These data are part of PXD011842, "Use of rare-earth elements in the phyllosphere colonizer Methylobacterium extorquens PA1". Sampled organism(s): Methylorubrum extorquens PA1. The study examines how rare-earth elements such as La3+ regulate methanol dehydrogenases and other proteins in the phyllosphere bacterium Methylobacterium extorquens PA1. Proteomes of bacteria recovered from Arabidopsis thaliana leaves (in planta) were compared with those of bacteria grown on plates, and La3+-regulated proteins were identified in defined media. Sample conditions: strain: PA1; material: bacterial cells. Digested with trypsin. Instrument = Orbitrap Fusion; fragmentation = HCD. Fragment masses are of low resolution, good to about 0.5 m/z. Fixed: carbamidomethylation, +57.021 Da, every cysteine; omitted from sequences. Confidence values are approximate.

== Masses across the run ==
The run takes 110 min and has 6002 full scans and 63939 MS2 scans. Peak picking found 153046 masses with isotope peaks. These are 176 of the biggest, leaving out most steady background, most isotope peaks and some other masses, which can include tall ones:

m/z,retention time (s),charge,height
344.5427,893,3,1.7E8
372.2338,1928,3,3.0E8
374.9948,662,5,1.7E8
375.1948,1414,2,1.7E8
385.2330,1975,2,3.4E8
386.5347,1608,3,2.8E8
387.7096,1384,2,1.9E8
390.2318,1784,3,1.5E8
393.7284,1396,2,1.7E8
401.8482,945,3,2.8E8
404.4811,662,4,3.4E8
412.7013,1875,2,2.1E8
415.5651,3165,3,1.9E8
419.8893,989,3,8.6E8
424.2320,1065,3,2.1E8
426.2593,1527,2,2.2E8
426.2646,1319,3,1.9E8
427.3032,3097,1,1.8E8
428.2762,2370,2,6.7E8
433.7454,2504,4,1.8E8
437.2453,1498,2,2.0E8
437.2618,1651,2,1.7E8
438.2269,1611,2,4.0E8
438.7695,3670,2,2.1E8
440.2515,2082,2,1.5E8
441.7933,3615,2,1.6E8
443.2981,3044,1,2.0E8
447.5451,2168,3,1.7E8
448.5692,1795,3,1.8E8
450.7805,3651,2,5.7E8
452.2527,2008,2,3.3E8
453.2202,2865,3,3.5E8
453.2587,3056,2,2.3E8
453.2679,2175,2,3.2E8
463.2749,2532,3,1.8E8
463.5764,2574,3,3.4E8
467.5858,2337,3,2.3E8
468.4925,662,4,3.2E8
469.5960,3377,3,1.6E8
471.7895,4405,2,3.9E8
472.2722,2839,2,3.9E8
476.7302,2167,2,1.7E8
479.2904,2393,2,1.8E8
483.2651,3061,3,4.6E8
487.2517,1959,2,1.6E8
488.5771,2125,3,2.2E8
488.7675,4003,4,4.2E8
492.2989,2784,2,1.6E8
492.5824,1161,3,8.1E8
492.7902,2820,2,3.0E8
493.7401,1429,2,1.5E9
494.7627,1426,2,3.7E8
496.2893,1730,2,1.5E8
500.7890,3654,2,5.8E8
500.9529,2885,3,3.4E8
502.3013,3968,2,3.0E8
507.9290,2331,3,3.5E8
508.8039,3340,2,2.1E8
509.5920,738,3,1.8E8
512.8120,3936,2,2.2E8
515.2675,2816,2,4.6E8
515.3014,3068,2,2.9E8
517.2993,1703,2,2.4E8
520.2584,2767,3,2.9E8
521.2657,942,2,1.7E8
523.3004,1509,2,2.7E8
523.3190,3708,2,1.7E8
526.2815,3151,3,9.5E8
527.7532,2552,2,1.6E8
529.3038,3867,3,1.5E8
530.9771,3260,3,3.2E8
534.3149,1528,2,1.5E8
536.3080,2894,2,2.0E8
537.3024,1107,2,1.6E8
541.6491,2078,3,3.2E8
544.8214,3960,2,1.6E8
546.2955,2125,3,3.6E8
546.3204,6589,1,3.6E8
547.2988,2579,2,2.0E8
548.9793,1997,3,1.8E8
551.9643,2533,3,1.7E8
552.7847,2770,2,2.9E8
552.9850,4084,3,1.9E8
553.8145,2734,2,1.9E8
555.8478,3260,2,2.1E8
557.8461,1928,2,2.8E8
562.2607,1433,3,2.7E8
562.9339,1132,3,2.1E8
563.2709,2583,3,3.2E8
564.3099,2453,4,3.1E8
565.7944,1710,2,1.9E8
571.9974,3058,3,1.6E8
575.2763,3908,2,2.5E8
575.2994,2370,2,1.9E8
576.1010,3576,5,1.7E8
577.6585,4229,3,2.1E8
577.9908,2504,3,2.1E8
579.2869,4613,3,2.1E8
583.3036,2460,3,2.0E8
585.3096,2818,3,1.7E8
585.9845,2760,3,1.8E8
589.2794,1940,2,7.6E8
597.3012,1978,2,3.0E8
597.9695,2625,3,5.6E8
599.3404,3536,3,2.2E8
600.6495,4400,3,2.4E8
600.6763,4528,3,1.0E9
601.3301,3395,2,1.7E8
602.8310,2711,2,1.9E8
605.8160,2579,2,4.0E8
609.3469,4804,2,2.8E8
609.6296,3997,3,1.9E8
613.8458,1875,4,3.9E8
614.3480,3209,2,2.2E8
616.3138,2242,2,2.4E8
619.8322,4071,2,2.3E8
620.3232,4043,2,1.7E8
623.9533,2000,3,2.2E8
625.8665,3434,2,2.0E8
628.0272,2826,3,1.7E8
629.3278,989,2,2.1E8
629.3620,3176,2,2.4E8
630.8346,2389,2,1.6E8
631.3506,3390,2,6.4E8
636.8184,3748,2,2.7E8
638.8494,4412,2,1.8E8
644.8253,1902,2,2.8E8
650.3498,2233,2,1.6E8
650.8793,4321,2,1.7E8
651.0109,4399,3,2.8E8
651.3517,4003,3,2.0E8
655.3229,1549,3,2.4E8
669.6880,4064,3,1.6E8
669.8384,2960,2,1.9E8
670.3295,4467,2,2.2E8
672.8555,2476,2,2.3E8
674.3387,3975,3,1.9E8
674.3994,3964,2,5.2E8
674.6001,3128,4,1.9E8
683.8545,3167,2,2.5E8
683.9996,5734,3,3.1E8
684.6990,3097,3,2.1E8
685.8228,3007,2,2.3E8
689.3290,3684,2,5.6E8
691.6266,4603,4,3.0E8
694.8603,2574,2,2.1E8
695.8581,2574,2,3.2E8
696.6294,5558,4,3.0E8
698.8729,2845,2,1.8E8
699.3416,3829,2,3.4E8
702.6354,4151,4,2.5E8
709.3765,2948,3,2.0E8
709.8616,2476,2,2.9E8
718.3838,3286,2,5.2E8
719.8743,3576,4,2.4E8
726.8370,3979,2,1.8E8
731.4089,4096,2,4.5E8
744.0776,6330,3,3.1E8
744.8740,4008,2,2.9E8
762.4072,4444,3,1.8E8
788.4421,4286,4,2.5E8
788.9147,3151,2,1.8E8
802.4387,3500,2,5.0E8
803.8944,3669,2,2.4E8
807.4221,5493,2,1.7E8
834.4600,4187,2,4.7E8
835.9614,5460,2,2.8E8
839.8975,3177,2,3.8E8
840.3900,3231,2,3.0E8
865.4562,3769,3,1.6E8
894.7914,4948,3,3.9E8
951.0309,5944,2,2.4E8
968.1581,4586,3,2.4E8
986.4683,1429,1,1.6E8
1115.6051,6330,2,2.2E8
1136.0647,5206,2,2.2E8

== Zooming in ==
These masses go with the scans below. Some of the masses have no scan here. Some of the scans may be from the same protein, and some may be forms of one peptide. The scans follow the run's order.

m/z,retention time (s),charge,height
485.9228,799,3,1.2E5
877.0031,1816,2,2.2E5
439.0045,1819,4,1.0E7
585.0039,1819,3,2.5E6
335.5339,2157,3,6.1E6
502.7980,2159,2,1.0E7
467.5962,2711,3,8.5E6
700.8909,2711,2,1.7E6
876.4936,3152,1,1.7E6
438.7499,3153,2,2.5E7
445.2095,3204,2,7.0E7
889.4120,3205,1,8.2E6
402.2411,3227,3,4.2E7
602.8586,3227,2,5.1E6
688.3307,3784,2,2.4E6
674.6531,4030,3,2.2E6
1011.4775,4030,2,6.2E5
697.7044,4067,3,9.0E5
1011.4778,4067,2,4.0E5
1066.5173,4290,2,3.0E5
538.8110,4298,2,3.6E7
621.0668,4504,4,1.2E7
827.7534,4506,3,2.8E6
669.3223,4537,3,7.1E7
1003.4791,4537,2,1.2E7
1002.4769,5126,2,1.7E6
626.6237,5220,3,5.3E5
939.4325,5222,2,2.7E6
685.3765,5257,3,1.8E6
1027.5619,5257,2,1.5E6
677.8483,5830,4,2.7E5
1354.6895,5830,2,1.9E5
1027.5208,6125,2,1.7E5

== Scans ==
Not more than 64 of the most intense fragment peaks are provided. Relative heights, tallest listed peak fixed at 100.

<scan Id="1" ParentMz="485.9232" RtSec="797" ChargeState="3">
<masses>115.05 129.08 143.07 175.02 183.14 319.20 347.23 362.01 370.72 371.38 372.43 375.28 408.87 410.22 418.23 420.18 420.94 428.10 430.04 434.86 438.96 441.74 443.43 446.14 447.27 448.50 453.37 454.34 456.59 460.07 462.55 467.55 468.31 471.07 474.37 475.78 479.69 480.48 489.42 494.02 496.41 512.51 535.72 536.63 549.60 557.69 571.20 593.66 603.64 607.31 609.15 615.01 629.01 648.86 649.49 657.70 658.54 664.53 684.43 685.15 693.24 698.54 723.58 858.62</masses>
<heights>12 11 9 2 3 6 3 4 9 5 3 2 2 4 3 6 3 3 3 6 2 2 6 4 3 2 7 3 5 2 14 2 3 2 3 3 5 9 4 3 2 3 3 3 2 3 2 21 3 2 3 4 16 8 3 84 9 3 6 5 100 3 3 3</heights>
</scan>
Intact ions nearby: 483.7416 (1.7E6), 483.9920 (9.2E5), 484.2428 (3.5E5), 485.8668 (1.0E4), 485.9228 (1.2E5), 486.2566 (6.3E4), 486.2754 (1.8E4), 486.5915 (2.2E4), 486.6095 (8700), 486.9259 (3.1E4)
Rank 1: none found

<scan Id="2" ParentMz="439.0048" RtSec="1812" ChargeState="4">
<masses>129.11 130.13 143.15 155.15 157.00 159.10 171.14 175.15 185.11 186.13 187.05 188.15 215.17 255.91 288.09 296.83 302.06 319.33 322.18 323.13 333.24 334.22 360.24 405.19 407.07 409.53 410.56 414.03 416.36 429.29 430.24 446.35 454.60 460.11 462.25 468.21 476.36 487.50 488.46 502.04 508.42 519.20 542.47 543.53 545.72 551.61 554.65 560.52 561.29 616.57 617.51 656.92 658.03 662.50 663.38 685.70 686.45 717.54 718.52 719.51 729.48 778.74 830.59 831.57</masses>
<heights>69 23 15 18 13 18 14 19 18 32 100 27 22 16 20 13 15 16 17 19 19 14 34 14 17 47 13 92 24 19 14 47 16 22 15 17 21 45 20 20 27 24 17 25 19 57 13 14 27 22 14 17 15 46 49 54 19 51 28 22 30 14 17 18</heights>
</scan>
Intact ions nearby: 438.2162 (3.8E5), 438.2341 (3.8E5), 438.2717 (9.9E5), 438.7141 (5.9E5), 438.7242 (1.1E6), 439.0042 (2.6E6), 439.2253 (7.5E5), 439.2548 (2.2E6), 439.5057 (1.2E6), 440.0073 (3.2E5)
Rank 1: TPGKGPTVGKITEAQLR (confident, 99%)
Assigned peaks:
171.14,a2
175.15,y1
416.36,y3
487.50,y4
508.42,y9^2+
519.20,b11^2+ or y15^3+
551.61,y16^3+
616.57,y5
656.92,y12^2+
685.70,y13^2+
717.54,y6
718.52,y6 isotope
830.59,y7

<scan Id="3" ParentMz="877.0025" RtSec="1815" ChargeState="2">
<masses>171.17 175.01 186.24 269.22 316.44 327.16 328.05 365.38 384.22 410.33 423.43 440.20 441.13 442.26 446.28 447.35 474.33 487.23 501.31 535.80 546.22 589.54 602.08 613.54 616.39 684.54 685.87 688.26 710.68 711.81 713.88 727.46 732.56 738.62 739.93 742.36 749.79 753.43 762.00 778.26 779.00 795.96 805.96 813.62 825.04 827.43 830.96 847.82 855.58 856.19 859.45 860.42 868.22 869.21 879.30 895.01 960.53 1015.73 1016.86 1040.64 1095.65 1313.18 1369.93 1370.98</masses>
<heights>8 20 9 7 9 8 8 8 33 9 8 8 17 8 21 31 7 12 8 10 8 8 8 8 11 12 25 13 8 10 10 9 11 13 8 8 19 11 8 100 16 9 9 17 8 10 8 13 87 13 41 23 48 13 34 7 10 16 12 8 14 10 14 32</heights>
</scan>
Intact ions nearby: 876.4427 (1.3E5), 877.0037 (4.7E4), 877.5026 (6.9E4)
Same neutral mass as scan 2, in a different charge state and at about the same time. Recurring here: scan 2's y1, y4 and y5.
Rank 1: TPGKGPTVGKITEAQLR (confident, 99%)
Assigned peaks:
171.17,a2
175.01,y1
384.22,b4
423.43,b5-H2O
441.13,b5
487.23,y4
616.39,y5
738.62,b8
749.79,y14^2+
778.26,y15^2+
868.22,precursor-H2O^2+
1015.73,y9
1016.86,y9 isotope
1369.93,y13

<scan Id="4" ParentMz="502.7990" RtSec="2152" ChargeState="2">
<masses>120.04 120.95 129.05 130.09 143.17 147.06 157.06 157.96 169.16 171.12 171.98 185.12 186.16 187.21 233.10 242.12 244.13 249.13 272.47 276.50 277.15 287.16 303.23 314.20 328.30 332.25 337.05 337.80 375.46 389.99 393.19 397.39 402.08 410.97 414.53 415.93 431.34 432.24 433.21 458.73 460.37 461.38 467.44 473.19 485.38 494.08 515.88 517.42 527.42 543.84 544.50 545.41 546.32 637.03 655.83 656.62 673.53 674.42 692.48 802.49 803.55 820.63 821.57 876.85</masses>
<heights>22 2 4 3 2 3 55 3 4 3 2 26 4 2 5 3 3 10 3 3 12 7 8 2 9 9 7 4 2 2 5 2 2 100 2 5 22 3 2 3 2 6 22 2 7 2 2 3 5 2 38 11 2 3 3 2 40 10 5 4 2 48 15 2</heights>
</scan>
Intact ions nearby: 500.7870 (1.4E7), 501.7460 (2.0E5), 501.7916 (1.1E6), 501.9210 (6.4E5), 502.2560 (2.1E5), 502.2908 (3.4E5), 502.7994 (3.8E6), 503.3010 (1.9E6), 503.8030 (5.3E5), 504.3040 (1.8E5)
Rank 1: ALFEIQRK (confident, 99%)
Assigned peaks:
120.04,immonium F
147.06,y1
157.06,a2
185.12,b2
303.23,y2
314.20,b3-H2O
328.30,y5-H2O^2+
332.25,b3
410.97,y6^2+
431.34,y3
432.24,y3 isotope
461.38,b4
467.44,y7^2+
527.42,y4-NH3
544.50,y4
545.41,y4 isotope
673.53,y5
674.42,y5 isotope
802.49,y6-H2O
820.63,y6
821.57,y6 isotope

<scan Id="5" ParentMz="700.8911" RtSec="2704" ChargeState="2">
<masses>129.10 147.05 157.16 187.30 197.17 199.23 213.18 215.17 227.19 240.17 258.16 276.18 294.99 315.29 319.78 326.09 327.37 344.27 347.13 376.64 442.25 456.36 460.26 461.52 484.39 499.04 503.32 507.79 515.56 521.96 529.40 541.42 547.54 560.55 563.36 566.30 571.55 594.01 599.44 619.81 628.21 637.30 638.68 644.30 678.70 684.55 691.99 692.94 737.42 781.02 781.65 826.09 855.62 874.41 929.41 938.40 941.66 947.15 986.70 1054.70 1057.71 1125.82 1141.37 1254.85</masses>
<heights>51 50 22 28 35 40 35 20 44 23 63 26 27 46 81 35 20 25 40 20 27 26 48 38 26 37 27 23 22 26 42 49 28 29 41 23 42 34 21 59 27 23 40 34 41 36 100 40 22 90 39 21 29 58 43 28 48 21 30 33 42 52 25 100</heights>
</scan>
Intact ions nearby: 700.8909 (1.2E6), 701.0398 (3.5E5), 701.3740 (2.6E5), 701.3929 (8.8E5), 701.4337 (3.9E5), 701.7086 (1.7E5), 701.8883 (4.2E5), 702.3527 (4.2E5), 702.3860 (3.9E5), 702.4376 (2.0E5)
Rank 1: ITEAQLREIAEK (confident, 98%)
Assigned peaks:
129.10,y1-H2O
147.05,y1
187.30,a2
197.17,b2-H2O
215.17,b2
276.18,y2
344.27,b3
347.13,y3
442.25,y4-H2O
460.26,y4
515.56,a5
529.40,y9^2+
594.01,y10^2+
628.21,b11^2+
691.99,precursor-H2O^2+
941.66,b8
986.70,y8
1054.70,b9
1057.71,y9
1125.82,b10
1254.85,b11

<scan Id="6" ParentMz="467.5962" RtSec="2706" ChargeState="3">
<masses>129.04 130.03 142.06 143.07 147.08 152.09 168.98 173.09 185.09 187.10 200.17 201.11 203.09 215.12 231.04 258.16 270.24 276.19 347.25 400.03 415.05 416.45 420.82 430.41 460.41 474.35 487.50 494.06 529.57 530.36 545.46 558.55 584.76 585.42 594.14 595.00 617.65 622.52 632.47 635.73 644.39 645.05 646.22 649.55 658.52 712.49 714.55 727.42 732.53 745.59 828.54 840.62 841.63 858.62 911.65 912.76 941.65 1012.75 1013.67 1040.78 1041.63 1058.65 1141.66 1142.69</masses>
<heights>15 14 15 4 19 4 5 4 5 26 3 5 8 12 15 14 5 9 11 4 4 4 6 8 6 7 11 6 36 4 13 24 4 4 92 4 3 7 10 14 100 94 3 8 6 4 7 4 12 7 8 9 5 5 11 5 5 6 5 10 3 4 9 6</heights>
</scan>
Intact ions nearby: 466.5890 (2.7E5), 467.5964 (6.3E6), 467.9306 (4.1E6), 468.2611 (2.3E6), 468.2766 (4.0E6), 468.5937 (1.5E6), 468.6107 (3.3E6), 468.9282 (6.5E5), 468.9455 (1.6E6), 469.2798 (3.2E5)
Same neutral mass as scan 5, at another charge and at about the same time. The peaks in common include scan 5's b2, b8, y1, y2, y3, y4, y9^2+ and y10^2+.
Rank 1: ITEAQLREIAEK (confident, 99%)
Assigned peaks:
129.04,y1-H2O
147.08,y1
187.10,a2
215.12,b2
231.04,y4^2+
258.16,y2-H2O
276.19,y2
347.25,y3
460.41,y4
494.06,y8^2+
529.57,y9^2+
594.14,y10^2+
644.39,y11^2+
727.42,y6-H2O
745.59,y6
858.62,y7
941.65,b8

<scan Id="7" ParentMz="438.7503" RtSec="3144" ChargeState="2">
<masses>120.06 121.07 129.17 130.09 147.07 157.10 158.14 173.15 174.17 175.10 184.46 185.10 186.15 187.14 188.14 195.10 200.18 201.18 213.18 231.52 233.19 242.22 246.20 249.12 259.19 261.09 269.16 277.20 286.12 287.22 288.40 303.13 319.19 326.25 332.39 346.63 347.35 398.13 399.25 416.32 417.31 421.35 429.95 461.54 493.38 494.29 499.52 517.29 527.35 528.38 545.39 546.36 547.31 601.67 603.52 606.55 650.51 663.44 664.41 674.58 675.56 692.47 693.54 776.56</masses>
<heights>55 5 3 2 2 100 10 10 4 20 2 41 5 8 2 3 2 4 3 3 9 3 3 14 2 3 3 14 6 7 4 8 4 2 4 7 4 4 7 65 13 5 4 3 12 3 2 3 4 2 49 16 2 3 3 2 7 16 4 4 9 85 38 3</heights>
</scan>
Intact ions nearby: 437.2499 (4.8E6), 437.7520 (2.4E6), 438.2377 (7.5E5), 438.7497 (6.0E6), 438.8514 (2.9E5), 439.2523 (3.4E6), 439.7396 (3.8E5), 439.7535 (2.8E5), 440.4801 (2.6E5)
Relative to scan 4, this peptide measures about 128.10 Da lighter. Recurring here: that scan's b2. Moved by the same mass: that scan's y2 to 175.10 (y1 here), y3 to 303.13 (y2 here), y4 to 416.32 (y3 here), y5 to 545.39 (y4 here), y6 to 692.47 (y5 here).
Rank 1: ALFEIQR (confident, 99%)
Assigned peaks:
120.06,immonium F
157.10,a2 or y1-H2O
175.10,y1
185.10,b2
286.12,y2-NH3
303.13,y2
399.25,y3-NH3
416.32,y3
417.31,y3 isotope
527.35,y4-H2O
545.39,y4
546.36,y4 isotope
692.47,y5
693.54,y5 isotope

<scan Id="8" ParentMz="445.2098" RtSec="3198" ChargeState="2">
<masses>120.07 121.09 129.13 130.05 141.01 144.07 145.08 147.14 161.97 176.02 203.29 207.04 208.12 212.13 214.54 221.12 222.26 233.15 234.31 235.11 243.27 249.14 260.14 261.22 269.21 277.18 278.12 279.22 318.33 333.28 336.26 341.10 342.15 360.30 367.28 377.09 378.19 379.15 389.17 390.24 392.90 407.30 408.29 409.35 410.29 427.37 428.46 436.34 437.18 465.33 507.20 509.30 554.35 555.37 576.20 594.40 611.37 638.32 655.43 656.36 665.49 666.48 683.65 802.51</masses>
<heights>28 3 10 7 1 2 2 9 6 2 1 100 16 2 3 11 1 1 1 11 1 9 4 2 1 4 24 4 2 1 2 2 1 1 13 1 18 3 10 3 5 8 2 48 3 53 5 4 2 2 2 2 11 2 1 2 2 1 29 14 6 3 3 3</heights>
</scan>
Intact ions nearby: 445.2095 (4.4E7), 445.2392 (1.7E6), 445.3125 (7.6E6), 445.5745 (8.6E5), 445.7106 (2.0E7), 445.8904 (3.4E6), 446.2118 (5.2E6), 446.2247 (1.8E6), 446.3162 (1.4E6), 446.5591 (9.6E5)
Rank 1: SFTFEMK (confident, 99%)
Assigned peaks:
120.07,immonium F
129.13,y1-H2O
147.14,y1
207.04,a2
235.11,b2
260.14,y2-H2O
278.12,y2
318.33,b3-H2O
389.17,y3-H2O
407.30,y3
408.29,y3 isotope
436.34,precursor-H2O^2+
554.35,y4
555.37,y4 isotope
594.40,b5-H2O
655.43,y5
656.36,y5 isotope
802.51,y6

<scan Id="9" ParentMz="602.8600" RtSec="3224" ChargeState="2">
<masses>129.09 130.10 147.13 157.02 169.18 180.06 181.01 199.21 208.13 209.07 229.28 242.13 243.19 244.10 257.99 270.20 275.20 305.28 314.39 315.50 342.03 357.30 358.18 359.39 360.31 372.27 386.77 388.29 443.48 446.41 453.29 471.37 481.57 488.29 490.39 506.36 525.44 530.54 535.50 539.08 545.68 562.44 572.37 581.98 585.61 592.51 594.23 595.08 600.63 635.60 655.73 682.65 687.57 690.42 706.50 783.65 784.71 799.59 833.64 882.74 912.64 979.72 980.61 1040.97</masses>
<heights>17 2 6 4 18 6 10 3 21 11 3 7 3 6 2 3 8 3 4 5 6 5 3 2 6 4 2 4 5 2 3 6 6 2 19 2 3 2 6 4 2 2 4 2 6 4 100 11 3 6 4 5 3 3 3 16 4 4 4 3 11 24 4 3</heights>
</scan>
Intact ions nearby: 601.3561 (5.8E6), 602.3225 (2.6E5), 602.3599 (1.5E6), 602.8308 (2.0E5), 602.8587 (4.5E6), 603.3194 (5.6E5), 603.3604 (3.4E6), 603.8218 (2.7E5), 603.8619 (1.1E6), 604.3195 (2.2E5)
Rank 1: QPPVTFFLKK (confident, 99%)
Assigned peaks:
129.09,y1-H2O
147.13,y1
208.13,b2-H2O
275.20,y2
305.28,b3-H2O
388.29,y3
490.39,y8^2+
506.36,b5-NH3
535.50,y4
594.23,precursor-H2O^2+
682.65,y5
783.65,y6
784.71,y6 isotope
799.59,b7-H2O
882.74,y7
912.64,b8-H2O
979.72,y8
980.61,y8 isotope

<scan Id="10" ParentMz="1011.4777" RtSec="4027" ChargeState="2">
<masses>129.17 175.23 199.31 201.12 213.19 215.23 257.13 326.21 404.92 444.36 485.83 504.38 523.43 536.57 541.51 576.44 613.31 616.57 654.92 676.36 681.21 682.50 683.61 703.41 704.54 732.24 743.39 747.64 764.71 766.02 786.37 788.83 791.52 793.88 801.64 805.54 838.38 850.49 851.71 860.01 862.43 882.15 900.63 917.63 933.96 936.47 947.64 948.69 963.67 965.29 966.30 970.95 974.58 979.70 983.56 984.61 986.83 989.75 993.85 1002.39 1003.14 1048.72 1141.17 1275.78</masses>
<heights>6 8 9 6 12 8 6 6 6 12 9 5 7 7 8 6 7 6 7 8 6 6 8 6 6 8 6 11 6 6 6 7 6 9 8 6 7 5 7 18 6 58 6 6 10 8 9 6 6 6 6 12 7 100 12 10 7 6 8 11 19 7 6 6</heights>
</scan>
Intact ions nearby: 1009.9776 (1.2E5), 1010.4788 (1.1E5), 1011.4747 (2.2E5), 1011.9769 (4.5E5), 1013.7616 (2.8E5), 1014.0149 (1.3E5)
Rank 1: KMPDLNCDSVDAAVAM[Oxidation]IR (probable, 90%)
Assigned peaks:
175.23,y1
444.36,a4
676.36,y6
682.50,b6-NH3
747.64,y7
862.43,y8
882.15,y16^2+
947.64,y17^2+
974.58,b8
1002.39,precursor-H2O^2+
1048.72,y10
1275.78,b11

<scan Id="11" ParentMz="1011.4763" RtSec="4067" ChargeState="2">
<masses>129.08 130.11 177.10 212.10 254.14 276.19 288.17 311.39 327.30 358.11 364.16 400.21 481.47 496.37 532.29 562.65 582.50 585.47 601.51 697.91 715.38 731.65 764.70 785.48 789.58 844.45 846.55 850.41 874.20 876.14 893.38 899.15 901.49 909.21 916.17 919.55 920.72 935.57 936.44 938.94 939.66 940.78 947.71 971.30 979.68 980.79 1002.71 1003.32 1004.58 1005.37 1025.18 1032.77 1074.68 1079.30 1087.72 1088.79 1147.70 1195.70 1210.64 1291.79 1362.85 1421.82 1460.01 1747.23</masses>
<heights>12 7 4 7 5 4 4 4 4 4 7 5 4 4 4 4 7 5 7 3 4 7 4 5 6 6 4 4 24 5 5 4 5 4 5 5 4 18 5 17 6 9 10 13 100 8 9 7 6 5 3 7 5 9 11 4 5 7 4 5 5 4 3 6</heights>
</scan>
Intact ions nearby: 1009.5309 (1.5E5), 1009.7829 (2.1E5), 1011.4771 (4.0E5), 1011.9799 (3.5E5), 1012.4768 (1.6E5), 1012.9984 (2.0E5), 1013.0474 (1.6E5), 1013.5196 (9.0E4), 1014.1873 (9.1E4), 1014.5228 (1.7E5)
Rank 1: KM[Oxidation]PDLNCDSVDAAVAMIR (confident, 99%)
Assigned peaks:
276.19,b2
601.51,b5
715.38,b6
731.65,y7
846.55,y8
874.20,y16^2+
947.71,y17^2+
1002.71,precursor-H2O^2+
1032.77,y10
1147.70,y11
1291.79,b11
1362.85,b12
1421.82,y13

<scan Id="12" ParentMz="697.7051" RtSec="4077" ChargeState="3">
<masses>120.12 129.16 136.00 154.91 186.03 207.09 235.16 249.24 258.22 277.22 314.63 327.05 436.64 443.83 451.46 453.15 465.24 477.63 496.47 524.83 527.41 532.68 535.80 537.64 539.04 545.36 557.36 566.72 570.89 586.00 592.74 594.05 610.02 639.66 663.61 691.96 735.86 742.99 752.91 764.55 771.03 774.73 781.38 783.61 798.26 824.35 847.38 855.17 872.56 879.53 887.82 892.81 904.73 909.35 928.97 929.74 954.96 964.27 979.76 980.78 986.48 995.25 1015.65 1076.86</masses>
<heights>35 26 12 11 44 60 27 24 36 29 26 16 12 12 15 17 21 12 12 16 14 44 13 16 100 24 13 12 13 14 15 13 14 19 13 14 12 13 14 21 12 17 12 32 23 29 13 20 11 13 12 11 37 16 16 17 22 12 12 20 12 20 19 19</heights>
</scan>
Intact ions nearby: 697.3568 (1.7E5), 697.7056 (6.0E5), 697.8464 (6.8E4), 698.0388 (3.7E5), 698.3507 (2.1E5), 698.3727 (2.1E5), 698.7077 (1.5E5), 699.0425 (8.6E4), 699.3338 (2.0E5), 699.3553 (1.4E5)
Rank 1: SFTFEM[Oxidation]KQPPVTFFLKK (probable, 90%)
Assigned peaks:
120.12,immonium F
207.09,a2
235.16,b2
258.22,y2-NH3
539.04,y9^2+
691.96,precursor-H2O^3+
783.61,y6
909.35,b15^2+
964.27,b16-H2O^2+
979.76,y8
1015.65,b8
1076.86,y9

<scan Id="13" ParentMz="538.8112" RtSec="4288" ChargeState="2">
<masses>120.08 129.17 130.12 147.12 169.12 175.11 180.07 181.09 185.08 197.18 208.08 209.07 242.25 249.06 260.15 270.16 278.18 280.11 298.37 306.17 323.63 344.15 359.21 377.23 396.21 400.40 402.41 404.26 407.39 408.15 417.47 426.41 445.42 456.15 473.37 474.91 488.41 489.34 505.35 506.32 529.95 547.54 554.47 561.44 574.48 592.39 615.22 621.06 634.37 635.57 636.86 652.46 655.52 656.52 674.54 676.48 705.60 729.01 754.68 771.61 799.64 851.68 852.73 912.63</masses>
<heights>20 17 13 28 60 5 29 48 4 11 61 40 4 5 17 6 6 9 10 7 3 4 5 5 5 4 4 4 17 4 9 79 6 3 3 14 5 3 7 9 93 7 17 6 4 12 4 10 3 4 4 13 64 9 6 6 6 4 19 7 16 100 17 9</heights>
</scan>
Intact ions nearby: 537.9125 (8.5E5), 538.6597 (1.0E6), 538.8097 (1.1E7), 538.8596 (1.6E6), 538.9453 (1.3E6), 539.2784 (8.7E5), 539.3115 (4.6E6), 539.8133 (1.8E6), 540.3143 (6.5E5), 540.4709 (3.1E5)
Relative to scan 9, this peptide measures about 128.10 Da lighter. Recurring here: that scan's y1. Moved by the same mass: scan 9's y3 to 260.15 (y2 here), y4 to 407.39 (y3 here), y5 to 554.47 (y4 here), y6 to 655.52 (y5 here), y7 to 754.68 (y6 here).
Rank 1: QPPVTFFLK (confident, 99%)
Assigned peaks:
120.08,immonium F
129.17,y1-H2O
147.12,y1
208.08,b2-H2O
242.25,y2-H2O
260.15,y2
306.17,b3-NH3
404.26,b4-H2O
407.39,y3
417.47,y7-H2O^2+
426.41,y7^2+
474.91,y8^2+
505.35,b5-H2O
506.32,b5-NH3
529.95,precursor-H2O^2+
554.47,y4
652.46,b6-H2O
655.52,y5
656.52,y5 isotope
754.68,y6
799.64,b7-H2O
851.68,y7
852.73,y7 isotope
912.63,b8-H2O

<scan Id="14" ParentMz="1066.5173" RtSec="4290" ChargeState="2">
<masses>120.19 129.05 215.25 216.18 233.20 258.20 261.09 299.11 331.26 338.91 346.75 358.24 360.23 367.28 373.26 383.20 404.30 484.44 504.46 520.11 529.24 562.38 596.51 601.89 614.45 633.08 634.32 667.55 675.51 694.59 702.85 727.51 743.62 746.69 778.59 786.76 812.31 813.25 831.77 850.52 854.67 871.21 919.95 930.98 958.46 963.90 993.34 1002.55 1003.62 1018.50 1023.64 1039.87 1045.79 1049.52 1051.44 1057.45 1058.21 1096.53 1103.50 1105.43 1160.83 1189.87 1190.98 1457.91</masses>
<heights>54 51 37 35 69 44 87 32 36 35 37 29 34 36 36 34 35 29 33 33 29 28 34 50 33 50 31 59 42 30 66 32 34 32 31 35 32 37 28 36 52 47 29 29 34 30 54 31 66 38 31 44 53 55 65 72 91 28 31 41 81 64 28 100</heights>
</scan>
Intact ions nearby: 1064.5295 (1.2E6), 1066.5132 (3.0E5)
Rank 1: KAMTNEPSIDWLLENQDK (confident, 99%)
Assigned peaks:
331.26,b3
504.46,y4
529.24,b5-NH3
675.51,b6
746.69,y6
831.77,a8
1002.55,y17^2+
1045.79,y8
1057.45,precursor-H2O^2+
1160.83,y9
1457.91,y12

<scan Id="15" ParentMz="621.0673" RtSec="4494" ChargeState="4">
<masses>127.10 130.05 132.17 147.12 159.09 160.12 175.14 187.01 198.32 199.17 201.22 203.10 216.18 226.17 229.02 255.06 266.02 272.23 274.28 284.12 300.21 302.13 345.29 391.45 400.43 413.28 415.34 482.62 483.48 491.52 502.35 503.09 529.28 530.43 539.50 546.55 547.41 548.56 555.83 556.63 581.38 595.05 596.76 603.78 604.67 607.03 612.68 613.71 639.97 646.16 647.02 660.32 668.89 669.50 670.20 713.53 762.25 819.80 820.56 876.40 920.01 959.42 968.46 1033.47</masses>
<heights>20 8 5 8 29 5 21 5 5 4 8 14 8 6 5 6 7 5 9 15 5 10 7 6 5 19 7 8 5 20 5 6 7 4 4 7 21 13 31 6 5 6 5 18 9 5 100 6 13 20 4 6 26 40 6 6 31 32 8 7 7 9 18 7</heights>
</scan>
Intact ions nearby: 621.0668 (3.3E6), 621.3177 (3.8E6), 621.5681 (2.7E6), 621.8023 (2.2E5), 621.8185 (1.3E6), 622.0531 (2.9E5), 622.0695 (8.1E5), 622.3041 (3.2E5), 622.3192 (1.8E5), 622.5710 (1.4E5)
Rank 1: AMTNEPSIDWLLENQDKIVHK (confident, 99%)
Assigned peaks:
130.05,y1-NH3
147.12,y1
159.09,immonium W
175.14,a2
203.10,b2
274.28,b5^2+
284.12,y2
491.52,y8^2+
529.28,b5-H2O
547.41,b5
555.83,y9^2+
612.68,y10^2+
668.89,y11^2+
762.25,y12^2+
819.80,y13^2+
959.42,b9
968.46,y16^2+

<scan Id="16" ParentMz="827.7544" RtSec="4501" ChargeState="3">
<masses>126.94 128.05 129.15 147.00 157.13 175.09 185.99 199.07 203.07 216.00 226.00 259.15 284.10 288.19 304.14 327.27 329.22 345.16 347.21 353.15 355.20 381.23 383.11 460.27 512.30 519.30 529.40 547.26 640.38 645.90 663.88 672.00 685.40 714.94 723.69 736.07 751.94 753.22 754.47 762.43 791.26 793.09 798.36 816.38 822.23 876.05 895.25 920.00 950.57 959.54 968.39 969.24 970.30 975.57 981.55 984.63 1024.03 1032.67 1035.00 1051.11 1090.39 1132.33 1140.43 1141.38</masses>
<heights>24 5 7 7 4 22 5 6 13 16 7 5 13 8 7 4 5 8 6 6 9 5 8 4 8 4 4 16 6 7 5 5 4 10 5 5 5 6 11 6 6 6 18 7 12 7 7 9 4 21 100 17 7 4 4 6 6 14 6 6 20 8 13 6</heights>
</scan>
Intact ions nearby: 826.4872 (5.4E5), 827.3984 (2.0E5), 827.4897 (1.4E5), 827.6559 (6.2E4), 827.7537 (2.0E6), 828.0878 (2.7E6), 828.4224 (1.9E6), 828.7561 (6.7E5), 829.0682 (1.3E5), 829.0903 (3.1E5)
Same neutral mass as scan 15, at another charge and at about the same time. Recurring here: scan 15's b2, b5, y1, y2 and y16^2+.
Rank 1: AMTNEPSIDWLLENQDKIVHK (confident, 99%)
Assigned peaks:
129.15,y1-H2O
147.00,y1
175.09,a2
203.07,b2
284.10,y2
304.14,b3
383.11,y3
547.26,b5
876.05,y14^2+
968.39,y16^2+
981.55,y8
1032.67,y17^2+
1090.39,b19-H2O^2+
1140.43,y19^2+

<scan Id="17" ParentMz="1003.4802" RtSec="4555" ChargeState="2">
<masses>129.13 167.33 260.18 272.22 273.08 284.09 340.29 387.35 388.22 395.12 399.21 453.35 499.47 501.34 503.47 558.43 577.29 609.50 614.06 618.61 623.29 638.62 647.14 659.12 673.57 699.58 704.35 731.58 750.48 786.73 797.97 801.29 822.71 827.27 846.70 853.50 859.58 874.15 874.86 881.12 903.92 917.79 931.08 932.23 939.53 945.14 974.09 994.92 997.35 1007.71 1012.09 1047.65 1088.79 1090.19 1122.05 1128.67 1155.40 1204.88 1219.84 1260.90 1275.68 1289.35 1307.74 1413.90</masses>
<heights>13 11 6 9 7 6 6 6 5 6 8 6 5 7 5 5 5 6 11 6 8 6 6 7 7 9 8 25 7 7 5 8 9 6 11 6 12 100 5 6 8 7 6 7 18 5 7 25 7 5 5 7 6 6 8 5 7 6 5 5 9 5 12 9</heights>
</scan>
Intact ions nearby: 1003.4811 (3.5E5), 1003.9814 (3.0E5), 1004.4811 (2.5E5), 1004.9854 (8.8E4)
Compared with scan 11, this peptide measures about 15.99 Da lighter. Shared peaks include scan 11's y7, y8 and y16^2+. Shifted by that mass, divided by the ion's charge: scan 11's b2 to 260.18, b6 to 699.58, b11 to 1275.68, y17^2+ to 939.53.
Rank 1: KMPDLNCDSVDAAVAMIR (confident, 99%)
Assigned peaks:
260.18,b2
340.29,b3-NH3
699.58,b6
731.58,y7
846.70,y8
859.58,b7
874.15,y16^2+
939.53,y17^2+
994.92,precursor-H2O^2+
1275.68,b11
1307.74,y12

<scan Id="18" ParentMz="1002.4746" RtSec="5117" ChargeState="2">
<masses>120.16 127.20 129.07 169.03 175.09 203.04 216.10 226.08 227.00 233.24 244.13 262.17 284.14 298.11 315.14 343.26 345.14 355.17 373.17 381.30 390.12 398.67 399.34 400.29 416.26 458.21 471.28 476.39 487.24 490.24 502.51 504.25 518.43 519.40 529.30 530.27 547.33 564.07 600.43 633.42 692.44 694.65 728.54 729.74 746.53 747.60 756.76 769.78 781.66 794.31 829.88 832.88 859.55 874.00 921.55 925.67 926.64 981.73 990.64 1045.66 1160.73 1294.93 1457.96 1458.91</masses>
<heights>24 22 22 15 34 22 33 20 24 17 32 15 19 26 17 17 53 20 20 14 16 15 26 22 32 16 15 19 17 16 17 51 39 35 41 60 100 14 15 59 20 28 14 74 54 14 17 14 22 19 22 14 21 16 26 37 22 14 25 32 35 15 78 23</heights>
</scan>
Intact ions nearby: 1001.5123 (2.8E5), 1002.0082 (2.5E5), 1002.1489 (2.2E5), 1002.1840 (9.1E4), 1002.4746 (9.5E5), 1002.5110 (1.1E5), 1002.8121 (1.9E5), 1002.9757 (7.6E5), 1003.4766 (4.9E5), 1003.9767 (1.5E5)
Compared with scan 14, this peptide measures about 128.09 Da lighter. Shared peaks include scan 14's y4, y6, y8, y9 and y12. Moved by the same mass: that scan's b6 to 547.33 (b5 here).
Rank 1: AMTNEPSIDWLLENQDK (confident, 99%)
Assigned peaks:
175.09,a2
262.17,y2
487.24,y4-NH3
504.25,y4
529.30,b5-H2O
530.27,b5-NH3
547.33,b5
633.42,y5
728.54,y6-H2O
729.74,y12^2+
746.53,y6
747.60,y6 isotope
859.55,y7
1045.66,y8
1160.73,y9
1457.96,y12
1458.91,y12 isotope

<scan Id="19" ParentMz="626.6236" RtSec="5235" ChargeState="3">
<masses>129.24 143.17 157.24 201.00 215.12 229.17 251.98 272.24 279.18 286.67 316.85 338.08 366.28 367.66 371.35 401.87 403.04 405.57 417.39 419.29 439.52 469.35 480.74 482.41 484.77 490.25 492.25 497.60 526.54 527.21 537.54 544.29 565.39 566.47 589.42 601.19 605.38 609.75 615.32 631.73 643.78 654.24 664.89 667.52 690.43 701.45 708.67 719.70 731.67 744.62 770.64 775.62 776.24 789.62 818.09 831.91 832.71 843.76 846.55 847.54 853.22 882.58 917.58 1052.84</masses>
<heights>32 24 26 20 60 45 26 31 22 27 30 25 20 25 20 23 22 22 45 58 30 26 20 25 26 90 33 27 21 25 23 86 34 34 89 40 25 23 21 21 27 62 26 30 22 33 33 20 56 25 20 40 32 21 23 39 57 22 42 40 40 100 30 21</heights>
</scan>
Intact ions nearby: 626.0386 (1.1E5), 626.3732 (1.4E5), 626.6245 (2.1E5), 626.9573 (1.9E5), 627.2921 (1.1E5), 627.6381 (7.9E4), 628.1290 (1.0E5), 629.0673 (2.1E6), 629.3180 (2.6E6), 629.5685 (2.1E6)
Rank 1: MPDLNCDSVDAAVAMIR (confident, 99%)
Assigned peaks:
157.24,y1-H2O
229.17,b2
366.28,y7^2+ or b6^2+
419.29,y3
490.25,y4
565.39,b10-H2O^2+ or y11-H2O^2+
589.42,y5
609.75,b11^2+
654.24,y12^2+
731.67,y7
846.55,y8

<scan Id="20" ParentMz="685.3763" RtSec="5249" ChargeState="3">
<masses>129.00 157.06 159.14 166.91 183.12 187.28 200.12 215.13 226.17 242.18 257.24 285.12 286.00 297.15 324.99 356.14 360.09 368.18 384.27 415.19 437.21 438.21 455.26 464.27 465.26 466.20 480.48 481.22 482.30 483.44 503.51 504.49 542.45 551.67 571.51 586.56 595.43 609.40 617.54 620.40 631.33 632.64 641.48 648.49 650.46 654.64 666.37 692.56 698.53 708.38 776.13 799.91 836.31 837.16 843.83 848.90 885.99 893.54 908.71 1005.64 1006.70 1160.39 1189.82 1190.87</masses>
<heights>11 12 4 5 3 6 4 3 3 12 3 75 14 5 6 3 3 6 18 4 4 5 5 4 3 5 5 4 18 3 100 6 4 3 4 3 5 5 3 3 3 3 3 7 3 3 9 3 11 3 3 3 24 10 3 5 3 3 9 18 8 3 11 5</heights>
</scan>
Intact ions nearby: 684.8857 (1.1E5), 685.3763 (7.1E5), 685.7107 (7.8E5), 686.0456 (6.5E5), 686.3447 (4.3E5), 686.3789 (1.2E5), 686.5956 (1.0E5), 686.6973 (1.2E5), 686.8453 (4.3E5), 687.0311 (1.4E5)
Rank 1: [Carbamyl]-LQVPAGAANPSPPIGPALGQR (probable, 90%)
Assigned peaks:
129.00,a1
157.06,b1
257.24,a2
285.12,b2
384.27,b3
464.27,b4-NH3
481.22,b4
503.51,y10^2+
595.43,y12^2+
609.40,b6
641.48,y6
698.53,y7
836.31,y18^2+
908.71,y9
1005.64,y10
1006.70,y10 isotope
1189.82,y12
1190.87,y12 isotope

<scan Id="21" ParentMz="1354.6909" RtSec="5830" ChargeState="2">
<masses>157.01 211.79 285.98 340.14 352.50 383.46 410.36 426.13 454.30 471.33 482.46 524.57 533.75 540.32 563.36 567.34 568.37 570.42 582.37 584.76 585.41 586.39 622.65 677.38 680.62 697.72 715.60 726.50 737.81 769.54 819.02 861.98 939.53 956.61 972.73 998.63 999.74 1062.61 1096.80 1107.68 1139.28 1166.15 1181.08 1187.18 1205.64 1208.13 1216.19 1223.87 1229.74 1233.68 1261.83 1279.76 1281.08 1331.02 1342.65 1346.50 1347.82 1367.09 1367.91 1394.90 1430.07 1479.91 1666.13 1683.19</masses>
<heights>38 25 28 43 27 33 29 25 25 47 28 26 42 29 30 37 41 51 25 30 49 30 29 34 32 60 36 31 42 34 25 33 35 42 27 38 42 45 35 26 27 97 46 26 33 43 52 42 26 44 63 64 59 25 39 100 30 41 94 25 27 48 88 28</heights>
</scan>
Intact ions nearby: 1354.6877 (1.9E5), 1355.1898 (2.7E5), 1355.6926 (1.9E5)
Rank 1: ANDLGIICSVWLSPGVIQAESVDHK (probable, 90%)
Assigned peaks:
454.30,b5-NH3
471.33,b5
585.41,y5
1107.68,y10-H2O
1139.28,y21-H2O^2+
1229.74,b11
1279.76,y12
1342.65,b12
1479.91,y14
1666.13,y15

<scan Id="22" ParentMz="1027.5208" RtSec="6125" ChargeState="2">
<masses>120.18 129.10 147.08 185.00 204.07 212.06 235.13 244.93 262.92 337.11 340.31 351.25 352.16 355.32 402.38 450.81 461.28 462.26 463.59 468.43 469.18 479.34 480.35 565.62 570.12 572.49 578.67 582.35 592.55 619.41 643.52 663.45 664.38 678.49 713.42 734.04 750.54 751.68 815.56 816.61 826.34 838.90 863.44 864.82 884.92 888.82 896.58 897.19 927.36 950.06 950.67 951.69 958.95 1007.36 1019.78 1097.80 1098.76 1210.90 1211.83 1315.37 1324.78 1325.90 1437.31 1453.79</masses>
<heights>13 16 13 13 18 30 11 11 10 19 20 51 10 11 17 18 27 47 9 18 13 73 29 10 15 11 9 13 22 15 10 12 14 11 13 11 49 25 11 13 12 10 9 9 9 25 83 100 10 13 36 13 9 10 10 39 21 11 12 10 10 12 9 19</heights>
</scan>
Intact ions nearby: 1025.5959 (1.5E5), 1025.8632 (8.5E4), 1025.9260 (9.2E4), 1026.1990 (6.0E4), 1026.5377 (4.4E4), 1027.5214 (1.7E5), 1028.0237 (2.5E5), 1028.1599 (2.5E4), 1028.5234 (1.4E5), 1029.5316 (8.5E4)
Rank 1: DFPNQQNLFSISAIQFGK (confident, 99%)
Assigned peaks:
120.18,immonium F
129.10,y1-H2O
147.08,y1
204.07,y2
235.13,a2
351.25,y3
352.16,y3 isotope
461.28,y4-H2O
462.26,y4-NH3
479.34,y4
480.35,y4 isotope
592.55,y5
663.45,y6
713.42,b6-NH3
750.54,y7
751.68,y7 isotope
816.61,a7
826.34,b7-H2O
863.44,y8
896.58,y16^2+
950.67,y9
951.69,y9 isotope
1097.80,y10
1098.76,y10 isotope
1210.90,y11
1324.78,y12

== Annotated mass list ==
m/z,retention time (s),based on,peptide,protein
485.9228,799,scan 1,unknown,-
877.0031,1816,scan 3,TPGKGPTVGKITEAQLR,rplK
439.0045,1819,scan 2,TPGKGPTVGKITEAQLR,rplK
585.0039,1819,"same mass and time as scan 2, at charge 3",TPGKGPTVGKITEAQLR,rplK
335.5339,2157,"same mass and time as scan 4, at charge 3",ALFEIQRK,Formaldehyde-activating enzyme (A0AAX3W9U8)
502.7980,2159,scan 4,ALFEIQRK,Formaldehyde-activating enzyme (A0AAX3W9U8)
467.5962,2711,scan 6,ITEAQLREIAEK,rplK
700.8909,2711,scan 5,ITEAQLREIAEK,rplK
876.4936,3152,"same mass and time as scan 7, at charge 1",ALFEIQR,Formaldehyde-activating enzyme (A0AAX3W9U8)
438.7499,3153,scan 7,ALFEIQR,Formaldehyde-activating enzyme (A0AAX3W9U8)
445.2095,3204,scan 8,SFTFEMK,rplK
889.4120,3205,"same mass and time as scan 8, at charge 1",SFTFEMK,rplK
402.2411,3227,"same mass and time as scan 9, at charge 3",QPPVTFFLKK,rplK
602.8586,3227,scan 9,QPPVTFFLKK,rplK
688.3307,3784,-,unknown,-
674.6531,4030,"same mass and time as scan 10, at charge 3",KMPDLNCDSVDAAVAM[Oxidation]IR,rplK
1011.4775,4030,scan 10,KMPDLNCDSVDAAVAM[Oxidation]IR,rplK
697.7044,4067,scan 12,SFTFEM[Oxidation]KQPPVTFFLKK,rplK
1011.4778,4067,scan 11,KM[Oxidation]PDLNCDSVDAAVAMIR,rplK
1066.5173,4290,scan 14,KAMTNEPSIDWLLENQDK,Formaldehyde-activating enzyme (A0AAX3W9U8)
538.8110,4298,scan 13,QPPVTFFLK,rplK
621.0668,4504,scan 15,AMTNEPSIDWLLENQDKIVHK,Formaldehyde-activating enzyme (A0AAX3W9U8)
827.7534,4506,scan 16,AMTNEPSIDWLLENQDKIVHK,Formaldehyde-activating enzyme (A0AAX3W9U8)
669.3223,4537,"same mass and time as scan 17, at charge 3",KMPDLNCDSVDAAVAMIR,rplK
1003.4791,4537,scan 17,KMPDLNCDSVDAAVAMIR,rplK
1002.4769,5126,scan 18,AMTNEPSIDWLLENQDK,Formaldehyde-activating enzyme (A0AAX3W9U8)
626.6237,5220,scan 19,MPDLNCDSVDAAVAMIR,rplK
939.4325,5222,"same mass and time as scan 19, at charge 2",MPDLNCDSVDAAVAMIR,rplK
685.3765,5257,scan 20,[Carbamyl]-LQVPAGAANPSPPIGPALGQR,rplK
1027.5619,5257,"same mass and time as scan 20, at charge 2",[Carbamyl]-LQVPAGAANPSPPIGPALGQR,rplK
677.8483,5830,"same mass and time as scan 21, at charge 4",ANDLGIICSVWLSPGVIQAESVDHK,Formaldehyde-activating enzyme (A0AAX3W9U8)
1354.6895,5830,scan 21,ANDLGIICSVWLSPGVIQAESVDHK,Formaldehyde-activating enzyme (A0AAX3W9U8)
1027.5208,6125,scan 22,DFPNQQNLFSISAIQFGK,D-alanyl-D-alanine carboxypeptidase (A0AAX3WMM3)

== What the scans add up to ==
- Scans 2, 3, 5, 6, 8, 9, 10, 11, 12, 13, 17, 19 and 20: 9 peptides of Large ribosomal subunit protein uL11 (rplK, A9W8M0, Methylorubrum extorquens). These scans cover residues 11-31, 66-82 and 98-137 of its 149 residues.
- Scans 4, 7, 14, 15, 16, 18 and 21: 6 peptides of Formaldehyde-activating enzyme (KEC54_17400, A0AAX3W9U8, Methylorubrum extorquens). These scans cover residues 111-143 and 151-172 of its 182 residues.